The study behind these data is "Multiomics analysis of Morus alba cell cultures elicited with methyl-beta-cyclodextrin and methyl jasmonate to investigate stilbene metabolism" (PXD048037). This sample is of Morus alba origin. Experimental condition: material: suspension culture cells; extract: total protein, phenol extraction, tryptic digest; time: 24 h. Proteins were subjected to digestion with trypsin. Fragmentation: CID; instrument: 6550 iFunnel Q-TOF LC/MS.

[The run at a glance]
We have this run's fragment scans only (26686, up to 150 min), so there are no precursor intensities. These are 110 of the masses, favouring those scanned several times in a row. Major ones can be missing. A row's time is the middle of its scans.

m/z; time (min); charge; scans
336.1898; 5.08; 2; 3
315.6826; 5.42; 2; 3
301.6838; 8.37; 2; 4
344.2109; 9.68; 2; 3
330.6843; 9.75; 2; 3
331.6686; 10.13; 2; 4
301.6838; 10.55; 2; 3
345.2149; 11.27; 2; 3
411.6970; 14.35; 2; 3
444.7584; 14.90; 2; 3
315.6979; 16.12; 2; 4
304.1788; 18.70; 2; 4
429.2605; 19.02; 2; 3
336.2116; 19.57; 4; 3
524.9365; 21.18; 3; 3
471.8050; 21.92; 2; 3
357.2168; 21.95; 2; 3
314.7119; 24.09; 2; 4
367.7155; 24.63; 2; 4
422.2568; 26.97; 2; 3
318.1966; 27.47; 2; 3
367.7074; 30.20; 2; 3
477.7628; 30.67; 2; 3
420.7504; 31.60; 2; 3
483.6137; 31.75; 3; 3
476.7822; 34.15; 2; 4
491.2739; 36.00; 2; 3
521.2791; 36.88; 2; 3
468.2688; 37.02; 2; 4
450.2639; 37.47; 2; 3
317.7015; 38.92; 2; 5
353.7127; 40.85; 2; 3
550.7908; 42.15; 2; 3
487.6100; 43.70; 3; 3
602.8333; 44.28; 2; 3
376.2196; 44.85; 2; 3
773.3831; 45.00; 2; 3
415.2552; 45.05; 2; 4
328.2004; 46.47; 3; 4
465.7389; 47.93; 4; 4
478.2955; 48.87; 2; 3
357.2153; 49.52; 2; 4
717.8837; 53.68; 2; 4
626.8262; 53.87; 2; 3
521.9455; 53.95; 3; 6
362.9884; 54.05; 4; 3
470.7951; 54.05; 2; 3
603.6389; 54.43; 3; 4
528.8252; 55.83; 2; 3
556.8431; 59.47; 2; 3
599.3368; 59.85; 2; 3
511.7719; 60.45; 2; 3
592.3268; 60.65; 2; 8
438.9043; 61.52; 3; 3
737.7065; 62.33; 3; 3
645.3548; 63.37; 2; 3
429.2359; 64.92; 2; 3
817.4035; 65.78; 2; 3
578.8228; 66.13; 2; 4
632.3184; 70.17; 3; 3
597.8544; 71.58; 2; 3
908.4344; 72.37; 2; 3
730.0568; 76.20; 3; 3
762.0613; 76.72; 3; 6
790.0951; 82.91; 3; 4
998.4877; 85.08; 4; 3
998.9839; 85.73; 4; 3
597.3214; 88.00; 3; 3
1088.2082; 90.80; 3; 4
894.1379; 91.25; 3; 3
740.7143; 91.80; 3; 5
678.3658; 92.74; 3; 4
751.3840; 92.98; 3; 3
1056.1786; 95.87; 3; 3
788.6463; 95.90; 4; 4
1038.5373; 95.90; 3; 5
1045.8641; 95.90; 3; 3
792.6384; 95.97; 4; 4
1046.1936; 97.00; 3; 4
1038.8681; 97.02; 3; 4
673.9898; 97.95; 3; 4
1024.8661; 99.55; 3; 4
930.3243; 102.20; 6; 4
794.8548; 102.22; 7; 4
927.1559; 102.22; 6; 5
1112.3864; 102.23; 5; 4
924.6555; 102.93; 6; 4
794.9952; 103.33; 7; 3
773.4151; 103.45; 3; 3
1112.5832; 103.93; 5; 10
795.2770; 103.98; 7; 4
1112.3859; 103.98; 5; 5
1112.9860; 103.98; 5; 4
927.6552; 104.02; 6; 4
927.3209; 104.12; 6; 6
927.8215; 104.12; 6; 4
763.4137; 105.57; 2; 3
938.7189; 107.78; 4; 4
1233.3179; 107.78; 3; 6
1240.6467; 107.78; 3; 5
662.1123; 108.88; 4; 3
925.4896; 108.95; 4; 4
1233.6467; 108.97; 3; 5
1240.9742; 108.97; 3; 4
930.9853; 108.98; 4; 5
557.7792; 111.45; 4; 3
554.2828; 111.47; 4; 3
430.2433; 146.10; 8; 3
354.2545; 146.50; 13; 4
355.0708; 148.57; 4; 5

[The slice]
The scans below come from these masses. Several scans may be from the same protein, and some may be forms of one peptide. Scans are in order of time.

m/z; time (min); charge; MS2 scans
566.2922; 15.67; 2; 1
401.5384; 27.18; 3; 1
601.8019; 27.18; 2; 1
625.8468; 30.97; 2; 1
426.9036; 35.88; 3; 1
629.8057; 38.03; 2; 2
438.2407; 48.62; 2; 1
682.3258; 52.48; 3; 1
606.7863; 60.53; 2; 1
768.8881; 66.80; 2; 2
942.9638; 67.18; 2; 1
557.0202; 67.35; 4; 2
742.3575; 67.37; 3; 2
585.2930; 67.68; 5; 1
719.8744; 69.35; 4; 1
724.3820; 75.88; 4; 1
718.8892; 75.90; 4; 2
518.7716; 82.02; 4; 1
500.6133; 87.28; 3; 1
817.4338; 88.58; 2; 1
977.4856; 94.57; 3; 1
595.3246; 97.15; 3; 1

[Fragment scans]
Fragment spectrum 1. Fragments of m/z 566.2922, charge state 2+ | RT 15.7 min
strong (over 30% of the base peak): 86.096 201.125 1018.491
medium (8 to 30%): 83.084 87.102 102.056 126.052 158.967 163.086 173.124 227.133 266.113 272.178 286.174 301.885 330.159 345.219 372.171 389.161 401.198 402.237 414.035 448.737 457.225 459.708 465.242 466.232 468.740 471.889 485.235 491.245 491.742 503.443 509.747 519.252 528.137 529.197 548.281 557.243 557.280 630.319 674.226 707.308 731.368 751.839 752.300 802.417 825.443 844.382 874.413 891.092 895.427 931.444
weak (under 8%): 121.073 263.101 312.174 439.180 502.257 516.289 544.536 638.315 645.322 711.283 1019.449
Ion assignments: 86.096 (Imm-L/I); 201.125 (b2); 1018.491 (y10); 557.280 (precursor-H2O^2); 731.368 (y7); 802.417 (y8); 401.198 (b4); 509.747 (y10^2); 844.382 (b9); 931.444 (y9); 466.232 (y9^2); 457.225 (y9-H2O^2); 345.219 (y3); 102.056 (Imm-E); 502.257 (b5); 516.289 (y5)
Best match: ISEATNNGGLR
Confidence in the match: 0.99

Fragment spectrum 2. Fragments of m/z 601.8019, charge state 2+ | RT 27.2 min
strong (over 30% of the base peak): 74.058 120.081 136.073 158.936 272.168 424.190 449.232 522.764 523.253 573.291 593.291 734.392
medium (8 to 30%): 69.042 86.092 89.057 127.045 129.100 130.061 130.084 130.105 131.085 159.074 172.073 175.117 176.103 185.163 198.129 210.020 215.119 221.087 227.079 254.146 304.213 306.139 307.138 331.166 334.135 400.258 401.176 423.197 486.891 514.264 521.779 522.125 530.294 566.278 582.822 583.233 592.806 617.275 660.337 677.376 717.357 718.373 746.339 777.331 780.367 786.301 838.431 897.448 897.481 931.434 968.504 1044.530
Ion assignments: 120.081 (Imm-F); 734.392 (y6); 136.073 (Imm-Y); 573.291 (y9^2); 74.058 (Imm-T); 449.232 (y7^2); 522.764 (y8^2); 593.291 (precursor-NH3^2); 272.168 (y2); 175.117 (y1); 172.073 (internal GN); 717.357 (y6-NH3); 660.337 (y5-NH3); 897.448 (y7); 931.434 (b8); 306.139 (b3); 677.376 (y5); 1044.530 (y8); 592.806 (precursor-H2O^2); 159.074 (b2); 786.301 (b7-NH3)
Best match: GTFYGNYKPR
Confidence in the match: 0.99

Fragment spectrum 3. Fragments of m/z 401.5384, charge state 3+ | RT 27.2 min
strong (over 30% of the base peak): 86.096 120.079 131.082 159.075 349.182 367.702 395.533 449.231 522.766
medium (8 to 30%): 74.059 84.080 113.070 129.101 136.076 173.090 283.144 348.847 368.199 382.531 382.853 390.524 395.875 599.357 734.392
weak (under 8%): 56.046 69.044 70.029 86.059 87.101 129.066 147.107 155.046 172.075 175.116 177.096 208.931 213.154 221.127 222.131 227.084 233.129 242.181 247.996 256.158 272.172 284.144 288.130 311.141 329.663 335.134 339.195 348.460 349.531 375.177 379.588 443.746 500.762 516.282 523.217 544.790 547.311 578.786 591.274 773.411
The same neutral mass as scan 2, at another charge and at about the same time. The peaks in common include that scan's b2, y1, y2, y6, y7^2 and y8^2.
Ion assignments: 522.766 (y8^2); 131.082 (a2); 120.079 (Imm-F); 159.075 (b2); 395.533 (precursor-H2O^3); 449.231 (y7^2); 367.702 (y6^2); 348.847 (y8^3); 74.059 (Imm-T); 136.076 (Imm-Y); 734.392 (y6); 84.080 (Imm-K-NH3); 382.531 (y9^3); 339.195 (y5^2); 272.172 (y2); 288.130 (b3-H2O); 335.134 (internal YGN); 175.116 (y1)
Best match: GTFYGNYKPR
Confidence in the match: 0.98

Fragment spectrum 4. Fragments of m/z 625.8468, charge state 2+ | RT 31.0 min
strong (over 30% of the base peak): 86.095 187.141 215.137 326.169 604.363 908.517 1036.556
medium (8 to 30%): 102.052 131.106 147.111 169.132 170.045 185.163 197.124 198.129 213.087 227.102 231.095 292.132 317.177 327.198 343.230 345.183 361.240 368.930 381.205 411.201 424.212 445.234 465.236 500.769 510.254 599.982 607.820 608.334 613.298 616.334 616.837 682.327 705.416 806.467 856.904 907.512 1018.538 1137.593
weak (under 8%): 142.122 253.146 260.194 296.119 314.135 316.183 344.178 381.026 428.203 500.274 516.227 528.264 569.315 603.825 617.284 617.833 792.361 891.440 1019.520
Ion assignments: 86.095 (Imm-L/I); 215.137 (b2); 187.141 (a2); 1036.556 (y10); 604.363 (y6); 326.169 (b3-H2O); 616.837 (precursor-H2O^2); 806.467 (y8); 231.095 (internal TE); 510.254 (y10-NH3^2); 907.512 (y9); 1137.593 (y11); 147.111 (y1); 705.416 (y7); 213.087 (internal TE-H2O); 197.124 (b2-H2O); 445.234 (b4); 1018.538 (y10-H2O); 343.230 (y3-H2O); 361.240 (y3); 316.183 (a3); 344.178 (b3); 1019.520 (y10-NH3); 569.315 (y11^2); 260.194 (y2); 528.264 (b5-H2O)
Best match: ITETTTGSVTLK
Confidence in the match: 0.99

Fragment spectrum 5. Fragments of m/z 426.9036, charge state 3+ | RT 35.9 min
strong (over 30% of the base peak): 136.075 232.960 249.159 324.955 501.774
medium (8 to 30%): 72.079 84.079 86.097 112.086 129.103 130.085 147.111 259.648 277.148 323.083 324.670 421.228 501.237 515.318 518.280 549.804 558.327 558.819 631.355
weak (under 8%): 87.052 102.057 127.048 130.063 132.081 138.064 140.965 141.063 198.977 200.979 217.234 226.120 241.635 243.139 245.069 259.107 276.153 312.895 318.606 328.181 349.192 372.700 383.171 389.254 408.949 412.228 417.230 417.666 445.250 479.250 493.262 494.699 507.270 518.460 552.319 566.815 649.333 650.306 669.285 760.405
Ion assignments: 136.075 (Imm-Y); 501.774 (y8^2); 249.159 (a2); 86.097 (Imm-L/I); 129.103 (y1-H2O); 558.327 (y9^2); 421.228 (precursor-NH3^3); 518.280 (y4); 147.111 (y1); 631.355 (y5); 549.804 (y9-NH3^2); 259.648 (y4^2); 324.670 (b5^2); 130.085 (y1-NH3); 493.262 (b8-H2O^2); 276.153 (y2); 372.700 (b6-NH3^2); 760.405 (y6)
Best match: YLNKELELEK
Confidence in the match: 0.99

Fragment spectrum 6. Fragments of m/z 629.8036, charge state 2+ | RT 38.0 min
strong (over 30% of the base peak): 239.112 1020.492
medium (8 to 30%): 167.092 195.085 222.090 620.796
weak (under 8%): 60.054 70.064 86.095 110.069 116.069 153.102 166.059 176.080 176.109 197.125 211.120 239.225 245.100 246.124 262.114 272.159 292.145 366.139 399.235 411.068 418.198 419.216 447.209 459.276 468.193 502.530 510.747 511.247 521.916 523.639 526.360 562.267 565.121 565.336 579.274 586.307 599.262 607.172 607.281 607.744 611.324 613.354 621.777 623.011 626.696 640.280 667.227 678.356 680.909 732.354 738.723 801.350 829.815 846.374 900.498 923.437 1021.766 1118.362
Ion assignments: 239.112 (b2); 1020.492 (y8); 620.796 (precursor-H2O^2); 110.069 (Imm-H); 70.064 (Imm-P); 86.095 (Imm-L/I); 511.247 (y8^2 M+1); 510.747 (y8^2); 418.198 (y3); 579.274 (y9^2); 211.120 (a2); 678.356 (y5); 923.437 (y7)
Best match: THPMNFLNER
Confidence in the match: 0.98

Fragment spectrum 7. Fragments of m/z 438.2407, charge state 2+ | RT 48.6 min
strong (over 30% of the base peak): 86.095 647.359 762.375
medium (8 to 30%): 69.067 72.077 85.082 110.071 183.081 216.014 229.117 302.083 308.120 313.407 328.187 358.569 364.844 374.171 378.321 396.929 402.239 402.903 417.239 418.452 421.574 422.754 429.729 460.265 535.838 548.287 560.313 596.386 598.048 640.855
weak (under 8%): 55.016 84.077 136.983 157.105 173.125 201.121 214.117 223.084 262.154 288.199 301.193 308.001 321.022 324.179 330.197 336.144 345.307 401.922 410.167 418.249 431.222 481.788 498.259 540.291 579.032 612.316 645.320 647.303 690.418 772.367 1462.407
Ion assignments: 86.095 (Imm-L/I); 762.375 (y6); 647.359 (y5); 229.117 (b2); 548.287 (y4); 328.187 (b3); 417.239 (y3); 429.729 (precursor-NH3^2); 374.171 (internal MEL); 324.179 (y5^2); 201.121 (a2); 288.199 (y2)
Best match: LDVMELR
Confidence in the match: 0.90

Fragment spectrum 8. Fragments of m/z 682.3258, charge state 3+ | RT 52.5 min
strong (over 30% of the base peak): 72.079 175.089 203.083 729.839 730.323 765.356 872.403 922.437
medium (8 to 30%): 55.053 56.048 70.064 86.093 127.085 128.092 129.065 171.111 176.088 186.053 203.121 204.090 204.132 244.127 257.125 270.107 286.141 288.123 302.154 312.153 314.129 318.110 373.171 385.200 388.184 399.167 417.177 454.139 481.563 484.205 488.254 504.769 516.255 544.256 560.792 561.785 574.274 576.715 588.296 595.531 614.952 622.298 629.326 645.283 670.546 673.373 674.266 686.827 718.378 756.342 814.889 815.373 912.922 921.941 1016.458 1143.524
Ion assignments: 175.089 (a2); 203.083 (b2); 765.356 (y16^2); 872.403 (y18^2); 729.839 (y15^2); 922.437 (y19^2 M+1); 72.079 (Imm-V); 730.323 (y7); 921.941 (y19^2); 417.177 (b4); 171.111 (internal VA); 814.889 (y17^2); 286.141 (internal DVA); 1143.524 (y12); 516.255 (b5); 488.254 (a5); 756.342 (y16-H2O^2); 302.154 (b3); 912.922 (y19-H2O^2); 373.171 (internal DVAS); 204.132 (y2); 399.167 (b4-H2O); 129.065 (internal GA)
Best match: AMVDVASEVGADAVAHGC(cam)TGK
Confidence in the match: 0.90

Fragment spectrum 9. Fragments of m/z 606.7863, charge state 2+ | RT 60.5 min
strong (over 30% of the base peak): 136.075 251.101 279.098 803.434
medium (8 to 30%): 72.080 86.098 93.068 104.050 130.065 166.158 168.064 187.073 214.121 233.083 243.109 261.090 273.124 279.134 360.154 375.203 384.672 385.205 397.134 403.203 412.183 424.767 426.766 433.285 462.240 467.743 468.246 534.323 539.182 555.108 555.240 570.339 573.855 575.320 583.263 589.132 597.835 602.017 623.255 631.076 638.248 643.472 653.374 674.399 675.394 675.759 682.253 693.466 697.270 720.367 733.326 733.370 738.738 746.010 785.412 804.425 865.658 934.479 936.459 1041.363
Ion assignments: 251.101 (a2); 279.098 (b2); 803.434 (y7); 136.075 (Imm-Y); 72.080 (Imm-V); 261.090 (b2-H2O); 674.399 (y6); 934.479 (y8); 86.098 (Imm-L/I); 575.320 (y5); 638.248 (b5); 462.240 (y4); 375.203 (y3); 539.182 (b4); 467.743 (y8^2); 104.050 (Imm-M); 785.412 (y7-H2O); 733.326 (b6-H2O)
Best match: DYMEVLSPMK
Confidence in the match: 0.99

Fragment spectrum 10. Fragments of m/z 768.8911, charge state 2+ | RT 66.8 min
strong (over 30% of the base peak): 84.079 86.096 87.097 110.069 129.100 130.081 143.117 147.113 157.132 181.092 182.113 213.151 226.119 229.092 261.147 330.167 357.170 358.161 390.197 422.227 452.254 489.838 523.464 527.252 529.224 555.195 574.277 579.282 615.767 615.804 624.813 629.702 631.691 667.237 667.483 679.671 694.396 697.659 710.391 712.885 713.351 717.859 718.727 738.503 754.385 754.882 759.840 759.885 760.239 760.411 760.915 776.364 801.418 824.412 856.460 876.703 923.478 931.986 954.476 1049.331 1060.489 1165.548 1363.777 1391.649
Ion assignments: 84.079 (Imm-K-NH3); 110.069 (Imm-H); 923.478 (y8); 147.113 (y1); 824.412 (y7); 129.100 (y1-H2O); 86.096 (Imm-L/I); 390.197 (b3); 759.885 (precursor-H2O^2); 615.804 (y11-H2O^2); 624.813 (y11^2); 713.351 (b6); 574.277 (y10^2); 527.252 (b4)
Best match: (fo)-FITHSVSFSEINK
Confidence in the match: 0.70
Next best: none of these (0.30)

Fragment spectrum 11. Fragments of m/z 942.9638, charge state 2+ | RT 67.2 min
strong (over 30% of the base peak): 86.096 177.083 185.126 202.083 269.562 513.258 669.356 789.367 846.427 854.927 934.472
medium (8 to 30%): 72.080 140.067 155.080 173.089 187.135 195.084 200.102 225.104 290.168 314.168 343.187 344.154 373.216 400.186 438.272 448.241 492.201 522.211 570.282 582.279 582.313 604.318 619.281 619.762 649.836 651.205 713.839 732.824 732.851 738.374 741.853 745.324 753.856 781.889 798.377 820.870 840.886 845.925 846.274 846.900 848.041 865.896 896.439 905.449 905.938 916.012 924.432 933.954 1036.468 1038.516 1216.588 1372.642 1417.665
Ion assignments: 86.096 (Imm-L/I); 854.927 (b17^2); 513.258 (b5); 669.356 (b7); 789.367 (b16-H2O^2); 798.377 (b16^2); 753.856 (b15-H2O^2); 905.449 (b18^2); 400.186 (b4); 290.168 (y3); 933.954 (precursor-H2O^2); 896.439 (b18-H2O^2); 448.241 (y5); 173.089 (a2); 72.080 (Imm-V); 1372.642 (y14); 570.282 (b6); 845.925 (b17-H2O^2)
Best match: AEAQIGVDMHSALNSALTG
Confidence in the match: 0.90

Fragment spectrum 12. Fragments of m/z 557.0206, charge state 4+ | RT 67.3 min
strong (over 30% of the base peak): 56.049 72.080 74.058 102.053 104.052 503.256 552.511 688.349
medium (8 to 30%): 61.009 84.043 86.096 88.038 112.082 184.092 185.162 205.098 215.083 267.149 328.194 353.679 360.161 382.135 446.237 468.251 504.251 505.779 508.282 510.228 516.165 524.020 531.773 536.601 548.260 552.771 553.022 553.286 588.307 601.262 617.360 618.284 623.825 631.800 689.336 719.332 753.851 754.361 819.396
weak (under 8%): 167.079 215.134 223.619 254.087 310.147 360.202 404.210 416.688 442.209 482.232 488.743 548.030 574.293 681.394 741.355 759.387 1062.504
Ion assignments: 104.052 (Imm-M); 688.349 (b12^2); 503.256 (y5); 552.511 (precursor-H2O^4); 72.080 (Imm-V); 552.771 (precursor-NH3^4); 618.284 (y6); 531.773 (b9^2); 536.601 (b14^3); 353.679 (b6^2); 719.332 (y7); 623.825 (b11^2); 446.237 (y4); 84.043 (Imm-E-H2O); 631.800 (y12^2); 588.307 (b10^2); 382.135 (b3); 601.262 (y6-NH3); 86.096 (Imm-L/I); 88.038 (a1); 553.022 (precursor-NH3^4 M+1); 689.336 (b6-NH3); 510.228 (b4); 223.619 (y4^2); 482.232 (b8^2); 416.688 (y8-H2O^2); 1062.504 (b9)
Best match: DHEKPVQEVIAEMTDGGVDR
Confidence in the match: 0.99

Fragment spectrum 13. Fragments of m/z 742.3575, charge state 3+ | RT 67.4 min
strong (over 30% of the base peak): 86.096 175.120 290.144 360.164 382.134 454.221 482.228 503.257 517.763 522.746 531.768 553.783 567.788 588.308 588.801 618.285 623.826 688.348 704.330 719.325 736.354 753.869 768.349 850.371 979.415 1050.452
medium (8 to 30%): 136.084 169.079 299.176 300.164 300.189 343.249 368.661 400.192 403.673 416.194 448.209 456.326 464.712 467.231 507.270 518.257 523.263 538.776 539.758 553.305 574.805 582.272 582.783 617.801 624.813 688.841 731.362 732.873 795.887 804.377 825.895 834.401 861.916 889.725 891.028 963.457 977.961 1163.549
Same neutral mass as scan 12, at another charge and at about the same time. Shared peaks include that scan's b8^2, b9^2, b10^2, b11^2, b12^2, y5, y6 and y7.
Ion assignments: 736.354 (precursor-H2O^3); 86.096 (Imm-L/I); 588.308 (b10^2); 719.325 (y7); 1050.452 (y10); 850.371 (y8); 618.285 (y6); 623.826 (b11^2); 531.768 (b9^2); 482.228 (b8^2); 979.415 (y9); 753.869 (b13^2); 360.164 (y7^2); 688.348 (b12^2); 175.120 (y1); 382.134 (b3); 503.257 (y5); 290.144 (y2); 582.272 (y11^2); 1163.549 (y11); 861.916 (b15^2); 795.887 (b14-NH3^2); 804.377 (b14^2); 834.401 (b7); 963.457 (b8); 977.961 (y18-H2O^2)
Best match: DHEKPVQEVIAEMTDGGVDR
Confidence in the match: 0.99

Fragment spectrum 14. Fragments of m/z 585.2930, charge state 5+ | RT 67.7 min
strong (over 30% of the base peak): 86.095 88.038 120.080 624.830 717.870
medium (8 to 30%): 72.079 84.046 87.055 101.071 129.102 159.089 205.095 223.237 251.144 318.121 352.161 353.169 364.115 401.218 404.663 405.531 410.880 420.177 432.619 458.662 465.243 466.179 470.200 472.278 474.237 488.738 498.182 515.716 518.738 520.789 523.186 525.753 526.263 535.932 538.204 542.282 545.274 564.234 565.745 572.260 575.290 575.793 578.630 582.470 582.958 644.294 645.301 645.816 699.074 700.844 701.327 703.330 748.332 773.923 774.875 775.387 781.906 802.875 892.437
Ion assignments: no assignments
Best match: no reliable match

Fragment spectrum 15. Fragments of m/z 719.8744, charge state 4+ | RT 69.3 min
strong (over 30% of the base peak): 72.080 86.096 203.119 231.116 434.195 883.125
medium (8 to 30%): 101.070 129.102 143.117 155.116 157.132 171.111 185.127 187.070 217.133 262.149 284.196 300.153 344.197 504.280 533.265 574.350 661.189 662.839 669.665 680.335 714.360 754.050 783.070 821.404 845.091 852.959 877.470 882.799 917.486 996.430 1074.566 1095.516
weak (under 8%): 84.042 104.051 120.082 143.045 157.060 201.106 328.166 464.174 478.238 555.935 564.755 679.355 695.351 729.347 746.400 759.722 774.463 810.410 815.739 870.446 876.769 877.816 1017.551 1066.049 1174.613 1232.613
Ion assignments: no assignments
Best match: no reliable match

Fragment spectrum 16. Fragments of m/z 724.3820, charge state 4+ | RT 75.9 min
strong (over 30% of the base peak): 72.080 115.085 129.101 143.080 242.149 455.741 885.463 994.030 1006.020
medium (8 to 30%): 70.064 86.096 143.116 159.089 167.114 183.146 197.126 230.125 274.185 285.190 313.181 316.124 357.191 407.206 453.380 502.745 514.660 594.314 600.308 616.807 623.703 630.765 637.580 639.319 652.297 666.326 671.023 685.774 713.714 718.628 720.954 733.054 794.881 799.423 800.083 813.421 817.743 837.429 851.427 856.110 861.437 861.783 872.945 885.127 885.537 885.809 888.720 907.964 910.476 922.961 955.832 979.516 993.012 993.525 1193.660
Ion assignments: 72.080 (Imm-V); 455.741 (y8^2); 115.085 (a2); 242.149 (b3); 143.080 (b2); 1006.020 (y18^2); 313.181 (b4); 861.437 (y23^3); 86.096 (Imm-L/I); 799.423 (y22^3); 159.089 (Imm-W); 813.421 (y7); 907.964 (b17^2); 993.012 (b19^2); 70.064 (Imm-P); 910.476 (y8); 274.185 (y2); 851.427 (y15^2); 407.206 (y7^2); 794.881 (y14^2); 1193.660 (b12); 357.191 (internal VAW); 285.190 (a4); 713.714 (y19^3); 885.127 (y24^3)
Best match: AAVAWEAGKPLVIEEVEVAPPQANEVR + a sodium ion in place of a proton (+21.982 Da) (site open)
Confidence in the match: 0.40
Next best: none of these (0.60)

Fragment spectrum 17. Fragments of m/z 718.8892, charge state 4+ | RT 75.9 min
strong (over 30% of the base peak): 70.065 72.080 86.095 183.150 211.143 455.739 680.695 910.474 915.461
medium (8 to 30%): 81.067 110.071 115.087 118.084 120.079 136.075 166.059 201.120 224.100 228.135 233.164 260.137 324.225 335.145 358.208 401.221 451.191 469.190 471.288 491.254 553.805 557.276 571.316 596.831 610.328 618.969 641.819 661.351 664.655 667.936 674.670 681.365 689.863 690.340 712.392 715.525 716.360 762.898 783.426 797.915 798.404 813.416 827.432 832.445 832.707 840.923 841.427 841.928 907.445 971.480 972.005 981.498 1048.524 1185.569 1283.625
Ion assignments: 455.739 (y8^2); 86.095 (Imm-L/I); 70.065 (Imm-P); 72.080 (Imm-V); 910.474 (y8); 813.416 (y7); 115.087 (a2); 832.445 (b16^2); 716.360 (y6); 491.254 (b10^2); 981.498 (b10)
Best match: AAVAWEAGKPLVIEEVEVAPPQANEVR
Confidence in the match: 0.60
Next best: none of these (0.40)

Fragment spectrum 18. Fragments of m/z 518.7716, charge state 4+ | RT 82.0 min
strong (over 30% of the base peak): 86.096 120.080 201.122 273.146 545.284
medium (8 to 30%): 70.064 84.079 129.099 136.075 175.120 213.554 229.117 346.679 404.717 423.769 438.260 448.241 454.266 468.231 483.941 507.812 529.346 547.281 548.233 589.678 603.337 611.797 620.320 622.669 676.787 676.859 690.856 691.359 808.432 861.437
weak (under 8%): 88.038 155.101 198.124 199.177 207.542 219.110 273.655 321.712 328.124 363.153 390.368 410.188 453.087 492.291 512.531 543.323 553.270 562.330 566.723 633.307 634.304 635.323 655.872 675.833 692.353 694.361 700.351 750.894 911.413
Ion assignments: 120.080 (Imm-F); 545.284 (y4); 86.096 (Imm-L/I); 273.146 (y4^2); 201.122 (a2); 346.679 (y5^2); 70.064 (Imm-P); 448.241 (y3); 861.437 (b7); 84.079 (Imm-K-NH3); 691.359 (b11^2 M+1); 229.117 (b2); 690.856 (b11^2); 136.075 (Imm-Y); 175.120 (y1); 634.304 (b10^2); 88.038 (a1); 692.353 (y5); 633.307 (b15^3)
Best match: DLKEEFVKDYIFPC(cam)LR
Confidence in the match: 0.90

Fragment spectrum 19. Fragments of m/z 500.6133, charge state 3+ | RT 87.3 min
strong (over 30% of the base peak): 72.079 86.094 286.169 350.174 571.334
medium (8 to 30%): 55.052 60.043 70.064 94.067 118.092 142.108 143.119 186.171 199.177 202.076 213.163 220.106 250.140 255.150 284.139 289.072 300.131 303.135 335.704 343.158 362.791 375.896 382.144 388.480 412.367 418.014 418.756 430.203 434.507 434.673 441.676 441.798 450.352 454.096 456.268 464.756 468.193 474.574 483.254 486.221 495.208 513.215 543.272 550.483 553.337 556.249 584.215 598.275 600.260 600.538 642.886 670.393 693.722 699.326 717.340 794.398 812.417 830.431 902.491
Ion assignments: 72.079 (Imm-V); 86.094 (Imm-L/I); 571.334 (y4); 286.169 (y4^2); 717.340 (b8); 812.417 (b9-H2O); 335.704 (y5^2); 600.260 (b7-H2O); 699.326 (b8-H2O); 60.043 (Imm-S); 343.158 (internal GGLD); 456.268 (y3-H2O); 830.431 (b9); 70.064 (Imm-P); 670.393 (y5)
Best match: SGGLDTSVIVPWLR
Confidence in the match: 0.55
Next best: none of these (0.45)

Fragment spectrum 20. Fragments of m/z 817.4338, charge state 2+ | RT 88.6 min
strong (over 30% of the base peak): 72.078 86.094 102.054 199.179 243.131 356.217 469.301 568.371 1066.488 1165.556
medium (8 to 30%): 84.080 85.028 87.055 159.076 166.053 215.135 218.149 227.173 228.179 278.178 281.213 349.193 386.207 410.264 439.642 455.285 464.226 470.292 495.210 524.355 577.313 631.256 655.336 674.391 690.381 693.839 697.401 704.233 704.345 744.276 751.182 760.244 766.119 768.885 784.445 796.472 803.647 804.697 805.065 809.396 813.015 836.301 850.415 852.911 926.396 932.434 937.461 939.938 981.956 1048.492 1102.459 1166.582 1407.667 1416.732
Ion assignments: no assignments
Best match: unknown

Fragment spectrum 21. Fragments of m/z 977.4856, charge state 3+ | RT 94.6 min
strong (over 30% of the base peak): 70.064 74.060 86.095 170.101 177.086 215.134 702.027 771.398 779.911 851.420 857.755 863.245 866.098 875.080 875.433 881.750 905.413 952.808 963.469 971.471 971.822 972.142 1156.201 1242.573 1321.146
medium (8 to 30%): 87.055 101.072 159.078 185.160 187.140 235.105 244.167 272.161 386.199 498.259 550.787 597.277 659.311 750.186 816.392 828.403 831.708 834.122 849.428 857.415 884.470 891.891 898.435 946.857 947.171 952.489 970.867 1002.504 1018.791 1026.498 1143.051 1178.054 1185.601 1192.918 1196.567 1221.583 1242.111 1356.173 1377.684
Ion assignments: 86.095 (Imm-L/I); 177.086 (y2); 971.822 (precursor-NH3^3); 779.911 (b15^2); 1321.146 (b26^2); 74.060 (Imm-T); 971.471 (precursor-H2O^3); 771.398 (b8-H2O); 1377.684 (b27^2); 550.787 (b11-NH3^2); 952.489 (y10-H2O); 1185.601 (y23^2); 1242.111 (b24^2); 101.072 (Imm-Q); 898.435 (y18-H2O^2); 87.055 (Imm-N); 849.428 (b17-NH3^2); 272.161 (y3-H2O); 159.078 (y2-H2O)
Best match: LSSATTDLEKAEAQIGVDMHSALNSALTG
Confidence in the match: 0.60
Next best: none of these (0.40)

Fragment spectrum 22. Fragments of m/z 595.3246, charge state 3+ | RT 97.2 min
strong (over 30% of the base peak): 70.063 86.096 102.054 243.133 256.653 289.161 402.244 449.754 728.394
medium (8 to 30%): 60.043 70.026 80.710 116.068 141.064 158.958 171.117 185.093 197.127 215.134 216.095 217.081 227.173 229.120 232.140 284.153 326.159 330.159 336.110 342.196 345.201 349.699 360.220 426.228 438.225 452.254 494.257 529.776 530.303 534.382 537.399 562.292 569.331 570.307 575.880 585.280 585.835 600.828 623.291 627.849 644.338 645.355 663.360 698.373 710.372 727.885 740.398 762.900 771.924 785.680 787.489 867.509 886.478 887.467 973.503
Ion assignments: 86.096 (Imm-L/I); 243.133 (b2); 102.054 (a1); 402.244 (y4); 70.063 (Imm-P); 289.161 (y3); 973.503 (y9); 530.303 (y5); 232.140 (y2); 698.373 (b7); 569.331 (internal PASLLS); 886.478 (y8); 740.398 (y7-NH3); 60.043 (Imm-S); 762.900 (y15-NH3^2)
Best match: ELSPASLLSELNQIGGR
Confidence in the match: 0.99

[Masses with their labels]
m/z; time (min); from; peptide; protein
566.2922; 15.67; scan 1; ISEATNNGGLR; argininosuccinate synthase (W9S1K2)
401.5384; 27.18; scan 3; GTFYGNYKPR; a variant or close relative of Alcohol dehydrogenase 1 (W9SL73)
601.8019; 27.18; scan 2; GTFYGNYKPR; a variant or close relative of Alcohol dehydrogenase 1 (W9SL73)
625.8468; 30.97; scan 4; ITETTTGSVTLK; argininosuccinate synthase (W9S1K2)
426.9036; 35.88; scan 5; YLNKELELEK; Alcohol dehydrogenase 1 (W9SL73)
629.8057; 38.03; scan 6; THPMNFLNER; Alcohol dehydrogenase 1 (W9SL73)
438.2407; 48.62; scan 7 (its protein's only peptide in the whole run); LDVMELR; Uncharacterized protein (W9QLQ3) (rests on one peptide)
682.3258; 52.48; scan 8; AMVDVASEVGADAVAHGC(cam)TGK; argininosuccinate synthase (W9S1K2)
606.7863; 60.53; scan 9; DYMEVLSPMK; Actin-related protein 4 (W9QX87)
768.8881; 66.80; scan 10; (fo)-FITHSVSFSEINK (uncertain); Alcohol dehydrogenase 1 (W9SL73), if the peptide is right
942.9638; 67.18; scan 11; AEAQIGVDMHSALNSALTG; ATP synthase subunit delta', mitochondrial (W9QU14)
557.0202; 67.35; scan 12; DHEKPVQEVIAEMTDGGVDR; Alcohol dehydrogenase 1 (W9SL73)
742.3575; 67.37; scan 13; DHEKPVQEVIAEMTDGGVDR; Alcohol dehydrogenase 1 (W9SL73)
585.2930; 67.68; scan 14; not assigned; -
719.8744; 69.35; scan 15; not assigned; -
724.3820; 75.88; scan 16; AAVAWEAGKPLVIEEVEVAPPQANEVR with a sodium ion in place of a proton (+21.982 Da); the site is not settled (only a guess); Alcohol dehydrogenase 1 (W9SL73), if the peptide is right
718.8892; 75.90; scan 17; AAVAWEAGKPLVIEEVEVAPPQANEVR (uncertain); Alcohol dehydrogenase 1 (W9SL73), if the peptide is right
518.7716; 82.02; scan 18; DLKEEFVKDYIFPC(cam)LR; argininosuccinate synthase (W9S1K2)
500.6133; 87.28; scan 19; SGGLDTSVIVPWLR (uncertain); argininosuccinate synthase (W9S1K2), if the peptide is right
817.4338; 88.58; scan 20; not assigned; -
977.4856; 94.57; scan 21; LSSATTDLEKAEAQIGVDMHSALNSALTG (uncertain); ATP synthase subunit delta', mitochondrial (W9QU14), if the peptide is right
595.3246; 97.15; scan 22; ELSPASLLSELNQIGGR; argininosuccinate synthase (W9S1K2)

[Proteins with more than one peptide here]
- Scans 1, 4, 8, 18 and 22: 5 peptides of argininosuccinate synthase (L484_002180, W9S1K2, Morus notabilis). These scans cover residues 514-524, 588-603, 626-646, 760-776 and 857-868 of its 925 residues. Scan 19 may belong here too.
- Scans 2, 3, 5, 6, 12 and 13: 4 peptides of Alcohol dehydrogenase 1 (L484_000865, W9SL73, Morus notabilis) or of its close relatives. Scans 10, 16 and 17 may belong here too.